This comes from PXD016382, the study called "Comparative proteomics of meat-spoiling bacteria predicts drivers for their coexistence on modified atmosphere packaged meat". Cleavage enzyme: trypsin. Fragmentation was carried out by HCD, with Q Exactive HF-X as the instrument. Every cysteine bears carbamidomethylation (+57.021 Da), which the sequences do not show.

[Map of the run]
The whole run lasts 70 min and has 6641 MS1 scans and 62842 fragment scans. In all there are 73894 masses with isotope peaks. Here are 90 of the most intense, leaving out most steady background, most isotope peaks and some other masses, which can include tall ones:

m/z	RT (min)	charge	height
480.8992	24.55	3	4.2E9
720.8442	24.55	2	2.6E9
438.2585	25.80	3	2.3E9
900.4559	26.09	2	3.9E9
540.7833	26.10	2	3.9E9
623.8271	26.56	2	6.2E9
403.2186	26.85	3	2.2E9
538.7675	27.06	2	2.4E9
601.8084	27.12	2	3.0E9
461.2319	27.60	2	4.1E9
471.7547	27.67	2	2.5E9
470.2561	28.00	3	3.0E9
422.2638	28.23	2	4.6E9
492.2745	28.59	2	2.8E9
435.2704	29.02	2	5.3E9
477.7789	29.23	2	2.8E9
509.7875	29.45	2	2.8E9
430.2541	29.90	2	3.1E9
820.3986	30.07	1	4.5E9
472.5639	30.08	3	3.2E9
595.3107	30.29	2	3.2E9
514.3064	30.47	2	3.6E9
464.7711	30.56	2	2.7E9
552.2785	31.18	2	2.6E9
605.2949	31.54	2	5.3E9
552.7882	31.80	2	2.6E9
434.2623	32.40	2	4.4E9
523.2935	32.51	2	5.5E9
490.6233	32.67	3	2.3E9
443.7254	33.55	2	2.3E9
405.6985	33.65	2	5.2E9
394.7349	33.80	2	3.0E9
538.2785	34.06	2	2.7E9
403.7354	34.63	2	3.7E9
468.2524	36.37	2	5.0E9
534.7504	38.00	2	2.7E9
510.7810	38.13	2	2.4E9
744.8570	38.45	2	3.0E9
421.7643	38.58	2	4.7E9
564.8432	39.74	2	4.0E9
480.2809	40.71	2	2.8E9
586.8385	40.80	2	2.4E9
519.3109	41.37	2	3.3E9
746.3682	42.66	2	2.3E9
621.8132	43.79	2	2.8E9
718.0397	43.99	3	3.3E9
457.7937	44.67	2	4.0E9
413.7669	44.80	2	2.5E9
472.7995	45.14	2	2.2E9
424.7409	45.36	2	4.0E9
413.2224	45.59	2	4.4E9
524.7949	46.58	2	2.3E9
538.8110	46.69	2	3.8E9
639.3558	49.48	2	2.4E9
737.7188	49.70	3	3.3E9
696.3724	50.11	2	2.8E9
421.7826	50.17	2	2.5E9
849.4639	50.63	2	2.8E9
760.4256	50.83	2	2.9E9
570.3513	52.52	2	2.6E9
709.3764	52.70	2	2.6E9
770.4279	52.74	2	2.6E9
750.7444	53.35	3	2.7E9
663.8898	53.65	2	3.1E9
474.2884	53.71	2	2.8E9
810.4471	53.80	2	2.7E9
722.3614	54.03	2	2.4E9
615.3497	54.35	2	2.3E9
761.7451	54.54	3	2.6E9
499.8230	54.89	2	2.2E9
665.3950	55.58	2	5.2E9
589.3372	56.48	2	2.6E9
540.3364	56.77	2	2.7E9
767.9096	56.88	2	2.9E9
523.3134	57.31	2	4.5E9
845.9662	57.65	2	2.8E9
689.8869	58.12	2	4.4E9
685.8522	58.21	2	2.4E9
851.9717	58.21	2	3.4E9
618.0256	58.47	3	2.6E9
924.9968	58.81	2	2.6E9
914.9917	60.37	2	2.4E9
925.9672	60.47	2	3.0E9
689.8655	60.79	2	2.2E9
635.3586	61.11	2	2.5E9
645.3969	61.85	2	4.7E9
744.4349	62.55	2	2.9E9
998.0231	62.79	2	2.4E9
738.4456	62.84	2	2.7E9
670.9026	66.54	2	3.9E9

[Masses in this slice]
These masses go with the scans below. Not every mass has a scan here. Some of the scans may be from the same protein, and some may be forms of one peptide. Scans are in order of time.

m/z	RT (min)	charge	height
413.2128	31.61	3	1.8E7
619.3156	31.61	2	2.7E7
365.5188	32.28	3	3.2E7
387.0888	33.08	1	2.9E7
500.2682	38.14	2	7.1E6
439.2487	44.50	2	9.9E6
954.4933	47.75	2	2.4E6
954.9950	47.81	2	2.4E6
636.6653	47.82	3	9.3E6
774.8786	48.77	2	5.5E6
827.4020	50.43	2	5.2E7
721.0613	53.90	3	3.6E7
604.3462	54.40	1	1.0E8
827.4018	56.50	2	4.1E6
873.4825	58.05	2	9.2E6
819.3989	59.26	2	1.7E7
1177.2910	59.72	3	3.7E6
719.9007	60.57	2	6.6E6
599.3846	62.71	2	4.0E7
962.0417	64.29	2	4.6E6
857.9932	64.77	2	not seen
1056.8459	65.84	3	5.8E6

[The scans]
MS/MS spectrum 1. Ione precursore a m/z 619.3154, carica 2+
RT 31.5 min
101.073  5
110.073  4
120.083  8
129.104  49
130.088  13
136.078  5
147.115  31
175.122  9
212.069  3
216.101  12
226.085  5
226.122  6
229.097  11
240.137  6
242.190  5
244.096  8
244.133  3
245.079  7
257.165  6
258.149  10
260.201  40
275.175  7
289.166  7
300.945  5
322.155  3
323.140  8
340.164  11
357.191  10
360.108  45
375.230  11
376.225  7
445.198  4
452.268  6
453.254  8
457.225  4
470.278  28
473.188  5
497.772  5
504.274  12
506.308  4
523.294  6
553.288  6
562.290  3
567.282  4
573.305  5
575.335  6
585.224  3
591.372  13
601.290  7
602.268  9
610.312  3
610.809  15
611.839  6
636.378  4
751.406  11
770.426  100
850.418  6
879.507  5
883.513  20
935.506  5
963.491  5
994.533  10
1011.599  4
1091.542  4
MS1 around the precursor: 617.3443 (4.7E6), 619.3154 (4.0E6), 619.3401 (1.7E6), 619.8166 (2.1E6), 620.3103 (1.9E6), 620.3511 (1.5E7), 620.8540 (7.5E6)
Fragment annotation:
- immonium Q, 101.073
- immonium F, 120.083
- y1-H2O, 129.104
- y1-NH3, 130.088
- y1, 147.115
- a2, 216.101
- b2-H2O, 226.085
- b2, 244.096
- y2-H2O, 257.165
- y2-NH3, 258.149
- y2, 275.175
- y3, 376.225
- y8++, 497.772
- y4, 523.294
- y9-H2O++, 553.288
- y9++, 562.290
- b5-NH3, 585.224
- prec-H2O++, 610.312
- y5, 636.378
- y6, 751.406
- y7, 879.507
- y8, 994.533
Proposed sequence: NEDKDIFTQK
Match confidence: 0.99

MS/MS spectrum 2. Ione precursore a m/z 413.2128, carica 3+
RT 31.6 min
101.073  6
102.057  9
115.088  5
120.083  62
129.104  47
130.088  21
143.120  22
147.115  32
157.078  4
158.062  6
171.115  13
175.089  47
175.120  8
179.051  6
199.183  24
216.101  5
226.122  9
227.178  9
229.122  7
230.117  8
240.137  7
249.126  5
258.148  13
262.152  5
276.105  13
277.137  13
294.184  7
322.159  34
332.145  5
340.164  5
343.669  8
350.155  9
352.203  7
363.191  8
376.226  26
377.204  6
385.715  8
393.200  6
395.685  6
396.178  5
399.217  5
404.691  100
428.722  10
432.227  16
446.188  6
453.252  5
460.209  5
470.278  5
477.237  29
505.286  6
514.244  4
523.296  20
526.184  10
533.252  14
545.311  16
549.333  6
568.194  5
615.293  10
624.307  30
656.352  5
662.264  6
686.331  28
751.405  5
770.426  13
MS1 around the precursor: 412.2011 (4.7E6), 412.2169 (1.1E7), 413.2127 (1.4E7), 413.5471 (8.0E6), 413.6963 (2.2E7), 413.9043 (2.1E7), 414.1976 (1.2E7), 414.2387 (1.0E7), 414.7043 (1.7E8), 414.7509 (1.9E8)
Same neutral mass as scan 1, at another charge and at about the same time. Shared peaks include that scan's y1, y3, y4 and y6.
Fragment annotation:
- immonium Q, 101.073
- immonium E, 102.057
- immonium F, 120.083
- y1-H2O, 129.104
- y1-NH3, 130.088
- y1, 147.115
- a2, 216.101
- y2-NH3, 258.148
- y4++, 262.152
- y3, 376.226
- y4-H2O, 505.286
- y4, 523.296
- y6, 751.405
Proposed sequence: NEDKDIFTQK
Match confidence: 0.90

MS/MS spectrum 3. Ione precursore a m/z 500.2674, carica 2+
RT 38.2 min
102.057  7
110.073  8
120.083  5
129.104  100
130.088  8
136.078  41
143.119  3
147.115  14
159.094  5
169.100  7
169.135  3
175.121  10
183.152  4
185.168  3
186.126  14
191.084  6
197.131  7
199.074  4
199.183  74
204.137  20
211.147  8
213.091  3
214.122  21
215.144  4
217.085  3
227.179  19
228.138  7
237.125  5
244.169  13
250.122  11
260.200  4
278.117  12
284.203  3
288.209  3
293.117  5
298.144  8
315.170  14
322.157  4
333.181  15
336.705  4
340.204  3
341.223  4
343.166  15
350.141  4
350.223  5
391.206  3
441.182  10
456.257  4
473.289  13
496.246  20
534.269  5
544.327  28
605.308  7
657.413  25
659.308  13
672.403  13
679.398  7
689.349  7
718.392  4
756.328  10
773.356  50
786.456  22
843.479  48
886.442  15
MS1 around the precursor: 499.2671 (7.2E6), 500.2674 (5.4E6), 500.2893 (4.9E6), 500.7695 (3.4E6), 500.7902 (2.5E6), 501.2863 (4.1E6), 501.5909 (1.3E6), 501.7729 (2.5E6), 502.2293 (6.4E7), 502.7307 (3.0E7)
Fragment annotation:
- immonium E, 102.057
- y1-H2O, 129.104
- y1-NH3, 130.088
- immonium Y, 136.078
- y1, 147.115
- y2-H2O, 186.126
- a2, 199.183
- y2, 204.137
- b2, 227.179
- y3-H2O, 315.170
- y3, 333.181
- b3, 341.223
- int. YEG, 350.141
- int. LNY, 391.206
- int. NYY, 441.182
- y4, 496.246
- y5, 659.308
- y6-NH3, 756.328
- y6, 773.356
- y7, 886.442
Proposed sequence: LLNYYEGK
Match confidence: 0.99

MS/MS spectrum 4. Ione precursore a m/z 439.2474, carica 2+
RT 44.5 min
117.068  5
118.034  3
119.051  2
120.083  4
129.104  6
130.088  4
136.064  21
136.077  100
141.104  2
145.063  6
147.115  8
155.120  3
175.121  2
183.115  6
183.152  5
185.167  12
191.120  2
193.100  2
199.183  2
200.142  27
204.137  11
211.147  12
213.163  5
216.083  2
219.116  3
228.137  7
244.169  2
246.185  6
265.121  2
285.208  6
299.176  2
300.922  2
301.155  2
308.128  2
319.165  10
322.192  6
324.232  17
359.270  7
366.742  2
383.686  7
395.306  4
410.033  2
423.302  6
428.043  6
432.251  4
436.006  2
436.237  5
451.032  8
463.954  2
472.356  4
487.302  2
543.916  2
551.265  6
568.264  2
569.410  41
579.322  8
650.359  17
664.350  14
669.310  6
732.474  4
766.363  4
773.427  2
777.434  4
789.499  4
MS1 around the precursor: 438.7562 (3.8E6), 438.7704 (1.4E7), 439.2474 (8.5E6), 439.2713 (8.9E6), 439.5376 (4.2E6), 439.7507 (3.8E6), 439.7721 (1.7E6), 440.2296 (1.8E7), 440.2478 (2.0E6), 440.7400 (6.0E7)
Fragment annotation:
- immonium F, 120.083
- y1-H2O, 129.104
- y1-NH3, 130.088
- y1, 147.115
- a2, 200.142
- y2, 204.137
- b2, 228.137
- b3, 299.176
- y3-H2O, 301.155
- y3, 319.165
- y4, 432.251
- y5, 579.322
- y6, 650.359
Proposed sequence: NLAFIDGK
Match confidence: 0.99
Probably mixed in: SGYPLLVK (2+, m/z 438.77): b2 145.063, y2 246.185, b3 308.128, y3 359.270, y4 472.356, y5 569.410, y6 732.474, y7 789.499

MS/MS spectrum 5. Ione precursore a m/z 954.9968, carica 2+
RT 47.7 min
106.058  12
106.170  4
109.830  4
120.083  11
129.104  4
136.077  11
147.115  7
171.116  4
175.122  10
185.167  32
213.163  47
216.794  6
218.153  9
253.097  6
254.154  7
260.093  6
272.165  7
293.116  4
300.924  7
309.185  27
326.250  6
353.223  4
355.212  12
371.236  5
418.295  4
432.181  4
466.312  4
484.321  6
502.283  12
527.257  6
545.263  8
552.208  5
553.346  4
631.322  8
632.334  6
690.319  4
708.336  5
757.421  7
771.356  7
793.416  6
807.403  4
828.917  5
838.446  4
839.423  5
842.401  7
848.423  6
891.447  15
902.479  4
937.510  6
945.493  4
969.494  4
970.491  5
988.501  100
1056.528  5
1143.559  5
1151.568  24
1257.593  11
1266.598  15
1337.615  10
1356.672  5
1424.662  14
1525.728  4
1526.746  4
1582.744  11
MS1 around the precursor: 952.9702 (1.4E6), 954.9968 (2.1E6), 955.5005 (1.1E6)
Fragment annotation:
- immonium F, 120.083
- y1-H2O, 129.104
- immonium Y, 136.077
- y1, 147.115
- int. IG, 171.116
- a2, 185.167
- b2, 213.163
- y2, 218.153
- int. IGT-H2O, 254.154
- int. IGT, 272.165
- int. YE, 293.116
- b3, 326.250
- y3, 355.212
- int. VIGT, 371.236
- b5-H2O, 466.312
- b5, 484.321
- y4, 502.283
- b6-H2O, 553.346
- y5, 631.322
- b8, 757.421
- int. PPYEFH, 771.356
- y15-H2O++, 839.423
- y15++, 848.423
- y7, 891.447
- b9-H2O, 902.479
- prec-H2O++, 945.493
- y8-H2O, 970.491
- y8, 988.501
- y9, 1151.568
- y10, 1266.598
- y11, 1337.615
- y12, 1424.662
- y13, 1525.728
- y14, 1582.744
Proposed sequence: LVIGTSADYPPYEFHAK at M+1
Match confidence: 0.99

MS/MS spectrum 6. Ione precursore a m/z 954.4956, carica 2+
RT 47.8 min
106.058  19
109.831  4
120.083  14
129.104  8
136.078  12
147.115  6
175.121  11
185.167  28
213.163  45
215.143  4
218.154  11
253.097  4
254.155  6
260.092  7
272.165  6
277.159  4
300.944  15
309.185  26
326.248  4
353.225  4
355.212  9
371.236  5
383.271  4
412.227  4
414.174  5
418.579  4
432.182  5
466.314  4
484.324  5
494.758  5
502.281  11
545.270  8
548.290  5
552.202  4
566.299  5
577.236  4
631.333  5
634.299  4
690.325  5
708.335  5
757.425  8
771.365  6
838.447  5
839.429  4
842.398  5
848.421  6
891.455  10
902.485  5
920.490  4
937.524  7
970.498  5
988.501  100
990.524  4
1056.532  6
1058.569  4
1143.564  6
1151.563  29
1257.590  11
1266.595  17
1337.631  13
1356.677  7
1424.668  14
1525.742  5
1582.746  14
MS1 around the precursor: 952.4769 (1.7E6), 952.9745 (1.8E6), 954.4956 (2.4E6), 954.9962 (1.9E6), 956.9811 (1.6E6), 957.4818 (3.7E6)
Fragment annotation:
- immonium F, 120.083
- y1-H2O, 129.104
- immonium Y, 136.078
- y1, 147.115
- a2, 185.167
- b2, 213.163
- y2, 218.154
- int. IGT-H2O, 254.155
- int. IGT, 272.165
- b3, 326.248
- y3, 355.212
- int. VIGT, 371.236
- b4, 383.271
- b5-H2O, 466.314
- b5, 484.324
- y8++, 494.758
- y4, 502.281
- y5, 631.333
- int. PPYEF, 634.299
- b8, 757.425
- y15++, 848.421
- y7, 891.455
- b9-H2O, 902.485
- b9, 920.490
- y8-H2O, 970.498
- y8, 988.501
- y9, 1151.563
- y10, 1266.595
- y11, 1337.631
- y12, 1424.668
- y13, 1525.742
- y14, 1582.746
Proposed sequence: LVIGTSADYPPYEFHAK
Match confidence: 0.99

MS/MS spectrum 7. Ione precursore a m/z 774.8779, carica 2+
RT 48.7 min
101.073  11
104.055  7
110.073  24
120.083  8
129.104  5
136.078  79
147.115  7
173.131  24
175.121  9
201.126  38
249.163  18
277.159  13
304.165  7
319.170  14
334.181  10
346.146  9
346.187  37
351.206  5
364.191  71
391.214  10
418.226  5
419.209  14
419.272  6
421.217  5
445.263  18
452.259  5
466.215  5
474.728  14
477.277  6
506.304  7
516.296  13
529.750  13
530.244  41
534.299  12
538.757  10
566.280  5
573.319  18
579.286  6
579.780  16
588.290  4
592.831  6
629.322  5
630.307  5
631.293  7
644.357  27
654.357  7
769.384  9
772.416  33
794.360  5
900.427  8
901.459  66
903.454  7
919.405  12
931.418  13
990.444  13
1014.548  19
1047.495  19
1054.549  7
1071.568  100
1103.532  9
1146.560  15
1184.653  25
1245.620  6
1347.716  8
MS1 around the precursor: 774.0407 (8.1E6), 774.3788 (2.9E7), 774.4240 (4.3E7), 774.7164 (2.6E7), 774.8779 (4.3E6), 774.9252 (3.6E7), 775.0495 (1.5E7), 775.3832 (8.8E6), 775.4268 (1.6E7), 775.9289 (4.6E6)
Fragment annotation:
- immonium M, 104.055
- y1, 175.121
- y2, 304.165
- b3, 346.146
- y8, 919.405
- y9, 990.444
- y10, 1103.532
Proposed sequence: VDMVIAGMNPTDER at M+1
Match confidence: 0.75

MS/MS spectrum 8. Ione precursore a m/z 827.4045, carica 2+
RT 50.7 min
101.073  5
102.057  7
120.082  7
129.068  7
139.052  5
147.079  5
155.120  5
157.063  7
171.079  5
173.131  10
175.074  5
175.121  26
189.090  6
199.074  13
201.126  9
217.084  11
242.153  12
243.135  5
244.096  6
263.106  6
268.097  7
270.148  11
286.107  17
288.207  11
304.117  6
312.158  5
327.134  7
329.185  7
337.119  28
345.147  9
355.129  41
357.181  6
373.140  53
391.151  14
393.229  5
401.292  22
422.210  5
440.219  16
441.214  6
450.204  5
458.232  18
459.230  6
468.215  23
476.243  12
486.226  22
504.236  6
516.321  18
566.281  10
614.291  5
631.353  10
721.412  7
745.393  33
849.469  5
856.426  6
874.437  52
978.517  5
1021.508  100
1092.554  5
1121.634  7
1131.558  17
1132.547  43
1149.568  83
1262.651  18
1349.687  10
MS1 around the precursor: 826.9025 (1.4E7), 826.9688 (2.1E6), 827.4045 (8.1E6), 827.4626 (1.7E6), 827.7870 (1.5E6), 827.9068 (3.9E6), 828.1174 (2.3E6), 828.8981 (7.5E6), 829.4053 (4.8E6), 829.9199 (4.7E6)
Fragment annotation:
- immonium Q, 101.073
- a1, 102.057
- immonium F, 120.082
- int. SS-CO, 147.079
- int. SS-H2O, 157.063
- int. SI-CO, 173.131
- int. SS, 175.074
- y1, 175.121
- a2, 189.090
- b2-H2O, 199.074
- int. SI, 201.126
- b2, 217.084
- int. IQ, 242.153
- int. EN, 244.096
- b3-H2O, 286.107
- y2, 288.207
- b3, 304.117
- int. SIQ, 329.185
- b4-H2O, 373.140
- b4, 391.151
- y3, 401.292
- a5, 476.243
- b5-H2O, 486.226
- b5, 504.236
- y4, 516.321
- y9-H2O++, 566.281
- b6-H2O, 614.291
- y5, 631.353
- y6, 745.393
- y7-H2O, 856.426
- y7, 874.437
- y8, 1021.508
- y9-H2O, 1131.558
- y9-NH3, 1132.547
- y9, 1149.568
- y10, 1262.651
- y11, 1349.687
Proposed sequence: ESSSIQFENDDLLR at M+1
Match confidence: 0.90

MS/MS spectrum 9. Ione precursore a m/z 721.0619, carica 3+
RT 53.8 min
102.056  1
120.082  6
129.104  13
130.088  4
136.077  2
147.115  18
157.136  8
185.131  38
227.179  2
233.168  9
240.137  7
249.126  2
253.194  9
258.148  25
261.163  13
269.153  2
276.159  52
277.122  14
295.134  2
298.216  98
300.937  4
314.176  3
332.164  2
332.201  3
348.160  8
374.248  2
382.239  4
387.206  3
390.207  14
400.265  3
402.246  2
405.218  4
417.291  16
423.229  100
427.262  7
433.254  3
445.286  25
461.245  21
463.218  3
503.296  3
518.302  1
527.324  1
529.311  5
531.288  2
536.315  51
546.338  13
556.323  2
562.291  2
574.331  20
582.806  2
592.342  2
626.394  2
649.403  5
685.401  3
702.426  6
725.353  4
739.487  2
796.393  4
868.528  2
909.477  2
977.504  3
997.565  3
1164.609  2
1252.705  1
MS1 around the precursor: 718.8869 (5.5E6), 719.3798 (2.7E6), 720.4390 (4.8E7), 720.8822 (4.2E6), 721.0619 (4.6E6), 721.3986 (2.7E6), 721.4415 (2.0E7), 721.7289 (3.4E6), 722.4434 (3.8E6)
Fragment annotation:
- immonium E, 102.056
- y1-H2O, 129.104
- y1-NH3, 130.088
- immonium Y, 136.077
- y1, 147.115
- y4, 463.218
- b5, 527.324
- y5, 562.291
- y11++, 582.806
- b6, 626.394
- y6, 725.353
- b7, 739.487
- y7, 796.393
- b8, 868.528
- y8, 909.477
- b9, 997.565
- y11, 1164.609
- b12, 1252.705
Proposed sequence: KIDGIVLEEPSALAYVSNDK
Match confidence: 0.90

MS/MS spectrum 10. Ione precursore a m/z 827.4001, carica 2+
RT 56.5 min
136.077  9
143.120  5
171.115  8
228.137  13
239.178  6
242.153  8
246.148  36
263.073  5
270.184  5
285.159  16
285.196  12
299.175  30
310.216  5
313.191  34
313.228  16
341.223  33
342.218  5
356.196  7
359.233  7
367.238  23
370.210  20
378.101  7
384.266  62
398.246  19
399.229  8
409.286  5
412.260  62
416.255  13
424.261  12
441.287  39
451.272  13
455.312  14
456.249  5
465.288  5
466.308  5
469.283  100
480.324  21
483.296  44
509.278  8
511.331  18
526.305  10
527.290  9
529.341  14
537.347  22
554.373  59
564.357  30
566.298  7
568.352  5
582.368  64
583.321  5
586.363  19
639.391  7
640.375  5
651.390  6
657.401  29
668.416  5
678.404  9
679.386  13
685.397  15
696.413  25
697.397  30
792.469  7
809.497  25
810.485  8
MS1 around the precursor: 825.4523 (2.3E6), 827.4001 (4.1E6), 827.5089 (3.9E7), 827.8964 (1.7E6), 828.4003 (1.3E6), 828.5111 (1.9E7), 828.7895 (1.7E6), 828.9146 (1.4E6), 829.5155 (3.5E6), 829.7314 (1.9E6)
Fragment annotation:
- immonium Y, 136.077
- b2, 263.073
- b3, 378.101
- y7, 685.397
Proposed sequence: DM[Oxidation]DYDSLLPALEAGK
Match confidence: 0.60

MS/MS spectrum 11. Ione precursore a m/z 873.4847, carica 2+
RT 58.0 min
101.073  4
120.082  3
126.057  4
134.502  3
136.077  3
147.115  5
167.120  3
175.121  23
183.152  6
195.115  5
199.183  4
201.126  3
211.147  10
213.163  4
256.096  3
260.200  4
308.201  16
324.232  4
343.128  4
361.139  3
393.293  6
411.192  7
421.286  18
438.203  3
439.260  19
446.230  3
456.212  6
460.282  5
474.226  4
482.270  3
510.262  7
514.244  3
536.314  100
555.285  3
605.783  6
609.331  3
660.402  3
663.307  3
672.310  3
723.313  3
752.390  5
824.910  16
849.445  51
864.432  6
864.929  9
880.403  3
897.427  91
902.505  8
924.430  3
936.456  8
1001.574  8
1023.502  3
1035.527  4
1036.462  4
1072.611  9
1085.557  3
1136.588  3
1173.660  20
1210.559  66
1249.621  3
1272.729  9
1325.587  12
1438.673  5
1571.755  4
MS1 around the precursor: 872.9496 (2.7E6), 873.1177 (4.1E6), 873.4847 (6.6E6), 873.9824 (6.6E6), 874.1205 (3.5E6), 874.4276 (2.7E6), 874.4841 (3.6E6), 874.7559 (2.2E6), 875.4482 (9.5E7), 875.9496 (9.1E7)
Fragment annotation:
- immonium Q, 101.073
- y1, 147.115
- b3-H2O, 256.096
- y2, 260.200
- b4-H2O, 343.128
- b4, 361.139
- a5, 446.230
- b5-H2O, 456.212
- y4, 460.282
- b5, 474.226
- b6-H2O, 555.285
- y6, 660.402
- y8, 902.505
- y9, 1001.574
- y10, 1072.611
- y11, 1173.660
- y12, 1272.729
Proposed sequence: GSESLVTAVNQSIAEIK
Match confidence: 0.90

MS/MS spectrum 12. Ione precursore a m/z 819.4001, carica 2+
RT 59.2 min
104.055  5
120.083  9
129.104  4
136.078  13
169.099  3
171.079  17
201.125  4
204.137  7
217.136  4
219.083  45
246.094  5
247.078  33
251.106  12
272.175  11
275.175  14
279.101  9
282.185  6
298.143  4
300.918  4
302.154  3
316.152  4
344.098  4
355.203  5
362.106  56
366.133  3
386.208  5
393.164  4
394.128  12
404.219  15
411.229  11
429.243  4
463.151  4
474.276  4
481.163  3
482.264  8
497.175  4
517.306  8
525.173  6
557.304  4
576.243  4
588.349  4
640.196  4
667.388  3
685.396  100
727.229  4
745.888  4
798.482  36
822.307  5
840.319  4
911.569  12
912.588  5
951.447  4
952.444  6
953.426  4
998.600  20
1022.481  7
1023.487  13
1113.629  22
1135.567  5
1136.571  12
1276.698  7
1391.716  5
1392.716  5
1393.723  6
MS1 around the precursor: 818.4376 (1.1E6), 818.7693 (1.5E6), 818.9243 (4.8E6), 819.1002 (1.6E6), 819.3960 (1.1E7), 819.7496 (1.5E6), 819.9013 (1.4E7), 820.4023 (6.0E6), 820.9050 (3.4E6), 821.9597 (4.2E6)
Fragment annotation:
- immonium M, 104.055
- y1-H2O, 129.104
- immonium Y, 136.078
- int. PA, 169.099
- int. SL, 201.125
- y2, 204.137
- a2, 219.083
- b2, 247.078
- int. DY-CO, 251.106
- y3, 275.175
- int. DY, 279.101
- int. LPA, 282.185
- int. DSL-H2O, 298.143
- int. DSL, 316.152
- b3-H2O, 344.098
- b3, 362.106
- int. YDS, 366.133
- y4-H2O, 386.208
- int. DYD, 394.128
- y4, 404.219
- int. PALE, 411.229
- int. DSLL, 429.243
- int. DYDS, 481.163
- int. PALEA, 482.264
- a4, 497.175
- y5, 517.306
- b4, 525.173
- b5, 640.196
- y7-H2O, 667.388
- y7, 685.396
- b6, 727.229
- y8, 798.482
- b7-H2O, 822.307
- b7, 840.319
- y9, 911.569
- y10, 998.600
- y11, 1113.629
- y12, 1276.698
- y13, 1391.716
- y13 13C, 1392.716
- y13 13C2, 1393.723
Proposed sequence: DMDYDSLLPALEAGK
Match confidence: 0.99

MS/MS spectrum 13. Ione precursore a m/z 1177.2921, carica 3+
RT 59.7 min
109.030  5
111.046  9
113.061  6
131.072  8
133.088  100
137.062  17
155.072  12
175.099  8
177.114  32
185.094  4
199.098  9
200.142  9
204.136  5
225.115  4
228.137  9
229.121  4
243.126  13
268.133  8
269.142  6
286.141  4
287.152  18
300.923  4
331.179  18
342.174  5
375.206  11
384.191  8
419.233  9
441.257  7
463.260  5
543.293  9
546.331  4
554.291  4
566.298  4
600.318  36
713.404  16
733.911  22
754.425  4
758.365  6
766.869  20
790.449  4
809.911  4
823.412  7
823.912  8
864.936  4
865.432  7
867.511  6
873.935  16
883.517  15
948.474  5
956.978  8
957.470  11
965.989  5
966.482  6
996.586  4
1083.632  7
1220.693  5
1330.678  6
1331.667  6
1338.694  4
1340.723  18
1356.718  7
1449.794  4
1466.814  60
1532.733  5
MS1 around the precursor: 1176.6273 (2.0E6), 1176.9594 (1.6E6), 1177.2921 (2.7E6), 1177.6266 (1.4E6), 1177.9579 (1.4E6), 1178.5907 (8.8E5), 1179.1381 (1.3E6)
Fragment annotation: none made
Proposed sequence: unidentified

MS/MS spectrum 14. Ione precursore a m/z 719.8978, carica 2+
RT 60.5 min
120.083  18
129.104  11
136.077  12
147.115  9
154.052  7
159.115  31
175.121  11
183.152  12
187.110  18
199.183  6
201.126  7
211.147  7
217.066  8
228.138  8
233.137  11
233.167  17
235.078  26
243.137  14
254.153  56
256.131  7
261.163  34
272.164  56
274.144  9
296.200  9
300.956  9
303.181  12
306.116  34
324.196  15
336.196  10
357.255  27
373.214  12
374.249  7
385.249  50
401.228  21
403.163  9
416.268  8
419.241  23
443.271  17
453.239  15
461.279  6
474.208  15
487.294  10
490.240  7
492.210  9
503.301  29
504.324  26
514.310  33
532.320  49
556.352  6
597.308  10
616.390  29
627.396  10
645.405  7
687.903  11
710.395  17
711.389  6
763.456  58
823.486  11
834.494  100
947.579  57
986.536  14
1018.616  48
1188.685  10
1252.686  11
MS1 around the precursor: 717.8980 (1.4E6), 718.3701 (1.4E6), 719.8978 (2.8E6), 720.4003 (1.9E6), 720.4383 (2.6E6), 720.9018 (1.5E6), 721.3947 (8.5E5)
Fragment annotation:
- y1-H2O, 129.104
- immonium Y, 136.077
- y1, 147.115
- a3, 296.200
- b3, 324.196
- y3, 373.214
- b4, 453.239
- y5, 597.308
- y6, 710.395
- y7, 823.486
- y8, 986.536
Proposed sequence: [Gln->pyro-Glu]-QVLEYILSHPEK
Match confidence: 0.65

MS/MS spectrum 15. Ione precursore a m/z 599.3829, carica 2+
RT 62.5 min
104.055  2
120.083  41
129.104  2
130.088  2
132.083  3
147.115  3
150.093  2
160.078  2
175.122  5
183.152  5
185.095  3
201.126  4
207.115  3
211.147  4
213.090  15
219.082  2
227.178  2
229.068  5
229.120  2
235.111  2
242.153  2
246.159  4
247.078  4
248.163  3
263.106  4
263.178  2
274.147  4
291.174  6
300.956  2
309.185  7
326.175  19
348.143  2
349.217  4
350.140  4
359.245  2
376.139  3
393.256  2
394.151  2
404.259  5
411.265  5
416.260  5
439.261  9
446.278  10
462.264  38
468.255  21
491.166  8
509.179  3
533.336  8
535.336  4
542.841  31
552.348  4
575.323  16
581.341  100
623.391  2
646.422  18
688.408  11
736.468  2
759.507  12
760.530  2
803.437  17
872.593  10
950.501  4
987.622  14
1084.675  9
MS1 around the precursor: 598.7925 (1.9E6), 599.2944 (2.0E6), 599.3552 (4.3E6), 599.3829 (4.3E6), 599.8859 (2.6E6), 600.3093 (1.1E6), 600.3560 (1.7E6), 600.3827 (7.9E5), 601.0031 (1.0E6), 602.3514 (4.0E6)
Fragment annotation:
- y1-H2O, 129.104
- y1-NH3, 130.088
- y1, 147.115
- a2, 183.152
- b2, 211.147
- y2, 248.163
- b3, 326.175
- a4, 411.265
- b4, 439.261
- y5, 533.336
- y10++, 542.841
- b5, 552.348
- y6, 646.422
- b7, 736.468
- y7, 759.507
- y8, 872.593
- y9, 987.622
- y10, 1084.675
Proposed sequence: IPDLILALTTK
Match confidence: 0.99

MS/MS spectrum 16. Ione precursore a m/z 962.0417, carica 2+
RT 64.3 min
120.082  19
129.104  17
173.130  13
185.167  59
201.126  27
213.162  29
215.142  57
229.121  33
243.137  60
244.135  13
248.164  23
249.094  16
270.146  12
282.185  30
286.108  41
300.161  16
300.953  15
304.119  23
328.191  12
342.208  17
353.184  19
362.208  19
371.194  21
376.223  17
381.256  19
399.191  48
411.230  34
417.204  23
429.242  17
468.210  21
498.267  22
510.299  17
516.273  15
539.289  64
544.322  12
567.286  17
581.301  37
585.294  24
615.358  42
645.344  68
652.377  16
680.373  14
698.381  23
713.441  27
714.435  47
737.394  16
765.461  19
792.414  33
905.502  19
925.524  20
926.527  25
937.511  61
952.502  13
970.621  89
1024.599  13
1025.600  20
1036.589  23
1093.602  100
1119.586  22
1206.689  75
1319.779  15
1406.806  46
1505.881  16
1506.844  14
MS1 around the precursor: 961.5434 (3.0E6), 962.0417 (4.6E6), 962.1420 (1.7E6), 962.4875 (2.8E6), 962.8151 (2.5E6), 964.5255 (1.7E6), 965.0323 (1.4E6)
Fragment annotation:
- y1-H2O, 129.104
- y2, 248.164
- b3-H2O, 286.108
- b3, 304.119
- int. DLI, 342.208
- y3, 376.223
- b4-H2O, 399.191
- b4, 417.204
- b5-H2O, 498.267
- b5, 516.273
- y4, 539.289
- b6-H2O, 585.294
- y5, 652.377
- b7-H2O, 698.381
- y6, 765.461
- y8, 937.511
- y9, 1036.589
- y10, 1093.602
- y11, 1206.689
- y12, 1319.779
- y13, 1406.806
- y14, 1505.881
Proposed sequence: ESSIVSIIGVGDLIYQTK at M+1
Match confidence: 0.99

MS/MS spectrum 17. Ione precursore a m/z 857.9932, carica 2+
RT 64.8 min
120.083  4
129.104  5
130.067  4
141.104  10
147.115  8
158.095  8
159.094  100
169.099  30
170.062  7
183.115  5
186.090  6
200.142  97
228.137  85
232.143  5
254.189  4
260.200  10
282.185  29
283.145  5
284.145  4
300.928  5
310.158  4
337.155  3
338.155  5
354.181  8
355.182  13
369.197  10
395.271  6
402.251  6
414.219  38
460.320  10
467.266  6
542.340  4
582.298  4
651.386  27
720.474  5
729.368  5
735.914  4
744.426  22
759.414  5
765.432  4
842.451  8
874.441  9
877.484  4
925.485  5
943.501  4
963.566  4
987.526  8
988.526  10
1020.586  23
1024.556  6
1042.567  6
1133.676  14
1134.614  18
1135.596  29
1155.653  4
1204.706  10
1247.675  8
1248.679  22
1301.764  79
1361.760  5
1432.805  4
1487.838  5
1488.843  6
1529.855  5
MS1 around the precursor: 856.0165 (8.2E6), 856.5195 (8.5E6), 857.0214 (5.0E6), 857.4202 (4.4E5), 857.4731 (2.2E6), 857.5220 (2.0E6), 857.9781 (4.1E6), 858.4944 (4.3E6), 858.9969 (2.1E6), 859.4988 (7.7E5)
Fragment annotation:
- immonium F, 120.083
- y1-H2O, 129.104
- int. PA-CO, 141.104
- y1, 147.115
- immonium W, 159.094
- int. PA, 169.099
- a2, 200.142
- b2, 228.137
- y2, 260.200
- int. PAL, 282.185
- int. WP, 284.145
- int. WPA, 355.182
- b3, 414.219
- y4, 460.320
- int. PALGNE, 582.298
- y12++, 651.386
- y6, 720.474
- y13-NH3++, 735.914
- y13++, 744.426
- y8, 963.566
- y9, 1020.586
- y10, 1133.676
- y11, 1204.706
- y12, 1301.764
- y13, 1487.838
- y13 13C, 1488.843
Proposed sequence: NIWPALGNEFITVIK
Match confidence: 0.99
Probably mixed in: NAPAIIFIDEIDAVGR (2+, m/z 857.47): b2 186.090, y2 232.143, b3 283.145, b4 354.181, y4 402.251, b5 467.266, y7 759.414, y8 874.441, y9 987.526, y11 1247.675

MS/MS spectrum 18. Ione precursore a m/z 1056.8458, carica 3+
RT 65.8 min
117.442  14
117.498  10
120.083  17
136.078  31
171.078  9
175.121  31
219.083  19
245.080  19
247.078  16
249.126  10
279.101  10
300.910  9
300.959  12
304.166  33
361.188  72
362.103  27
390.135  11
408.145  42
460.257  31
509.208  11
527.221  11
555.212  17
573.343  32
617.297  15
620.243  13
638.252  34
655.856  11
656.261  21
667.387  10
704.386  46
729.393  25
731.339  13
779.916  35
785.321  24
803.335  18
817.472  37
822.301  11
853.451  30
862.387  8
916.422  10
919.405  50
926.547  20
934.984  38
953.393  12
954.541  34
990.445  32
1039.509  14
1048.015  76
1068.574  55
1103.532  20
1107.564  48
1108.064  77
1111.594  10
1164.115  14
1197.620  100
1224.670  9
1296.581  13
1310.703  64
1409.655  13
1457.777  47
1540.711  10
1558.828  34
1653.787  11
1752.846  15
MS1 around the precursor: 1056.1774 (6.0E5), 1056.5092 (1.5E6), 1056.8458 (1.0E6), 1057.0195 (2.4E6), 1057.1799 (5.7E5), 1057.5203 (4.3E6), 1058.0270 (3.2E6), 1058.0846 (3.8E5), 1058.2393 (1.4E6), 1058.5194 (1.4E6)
Fragment annotation:
- immonium Y, 136.078
- y1, 175.121
- a2, 219.083
- b2, 247.078
- y2, 304.166
- b3, 362.103
- y5, 617.297
- y6, 731.339
- b7-H2O, 822.301
- y7, 862.387
- y8, 919.405
- y9, 990.445
- y10, 1103.532
- y21++, 1107.564
- y21++ 13C, 1108.064
- y22++, 1164.115
Proposed sequence: DMDYDSLLPALEAGKVDMVIAGMNPTDER at M+2
Match confidence: 0.90

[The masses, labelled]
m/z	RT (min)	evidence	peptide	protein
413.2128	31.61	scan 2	NEDKDIFTQK	ABC transporter substrate-binding protein/permease (A0AAW9K7D5)
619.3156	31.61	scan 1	NEDKDIFTQK	ABC transporter substrate-binding protein/permease (A0AAW9K7D5)
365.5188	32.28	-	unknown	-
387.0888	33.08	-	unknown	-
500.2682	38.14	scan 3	LLNYYEGK	ABC transporter substrate-binding protein/permease (A0AAW9K7D5)
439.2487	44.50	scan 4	NLAFIDGK	ABC transporter substrate-binding protein/permease (A0AAW9K7D5)
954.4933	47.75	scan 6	LVIGTSADYPPYEFHAK	ABC transporter substrate-binding protein/permease (A0AAW9K7D5)
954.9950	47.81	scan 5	LVIGTSADYPPYEFHAK at M+1	ABC transporter substrate-binding protein/permease (A0AAW9K7D5)
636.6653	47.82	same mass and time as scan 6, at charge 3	LVIGTSADYPPYEFHAK	ABC transporter substrate-binding protein/permease (A0AAW9K7D5)
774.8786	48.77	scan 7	VDMVIAGMNPTDER at M+1 (uncertain)	ABC transporter substrate-binding protein/permease (A0AAW9K7D5), if the peptide is right
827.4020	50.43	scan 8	ESSSIQFENDDLLR at M+1	pflB
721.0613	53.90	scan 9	KIDGIVLEEPSALAYVSNDK	ABC transporter substrate-binding protein/permease (A0AAW9K7D5)
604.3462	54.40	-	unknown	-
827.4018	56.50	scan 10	DM[Oxidation]DYDSLLPALEAGK (uncertain)	ABC transporter substrate-binding protein/permease (A0AAW9K7D5), if the peptide is right
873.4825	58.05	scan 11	GSESLVTAVNQSIAEIK	ABC transporter substrate-binding protein/permease (A0AAW9K7D5)
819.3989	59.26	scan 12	DMDYDSLLPALEAGK	ABC transporter substrate-binding protein/permease (A0AAW9K7D5)
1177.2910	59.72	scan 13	unknown	-
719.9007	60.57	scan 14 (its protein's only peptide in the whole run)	[Gln->pyro-Glu]-QVLEYILSHPEK (uncertain)	MurR/RpiR family transcriptional regulator (A0AAW9JMV8), if the peptide is right (rests on one peptide)
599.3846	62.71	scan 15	IPDLILALTTK	ABC transporter substrate-binding protein/permease (A0AAW9K7D5)
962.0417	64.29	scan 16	ESSIVSIIGVGDLIYQTK at M+1	ABC transporter substrate-binding protein/permease (A0AAW9K7D5)
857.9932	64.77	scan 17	NIWPALGNEFITVIK	ABC transporter substrate-binding protein/permease (A0AAW9K7D5)
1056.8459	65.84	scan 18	DMDYDSLLPALEAGKVDMVIAGMNPTDER at M+2	ABC transporter substrate-binding protein/permease (A0AAW9K7D5)

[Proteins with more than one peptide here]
- Scans 1, 2, 3, 4, 5, 6, 9, 11, 12, 15, 16, 17 and 18: 11 peptides of ABC transporter substrate-binding protein/permease (RAK27_05970, A0AAW9K7D5). These scans cover residues 42-58, 88-116, 137-146, 181-219, 236-252, 418-450 and 480-487 of its 491 residues. Scans 7 and 10 may belong here too.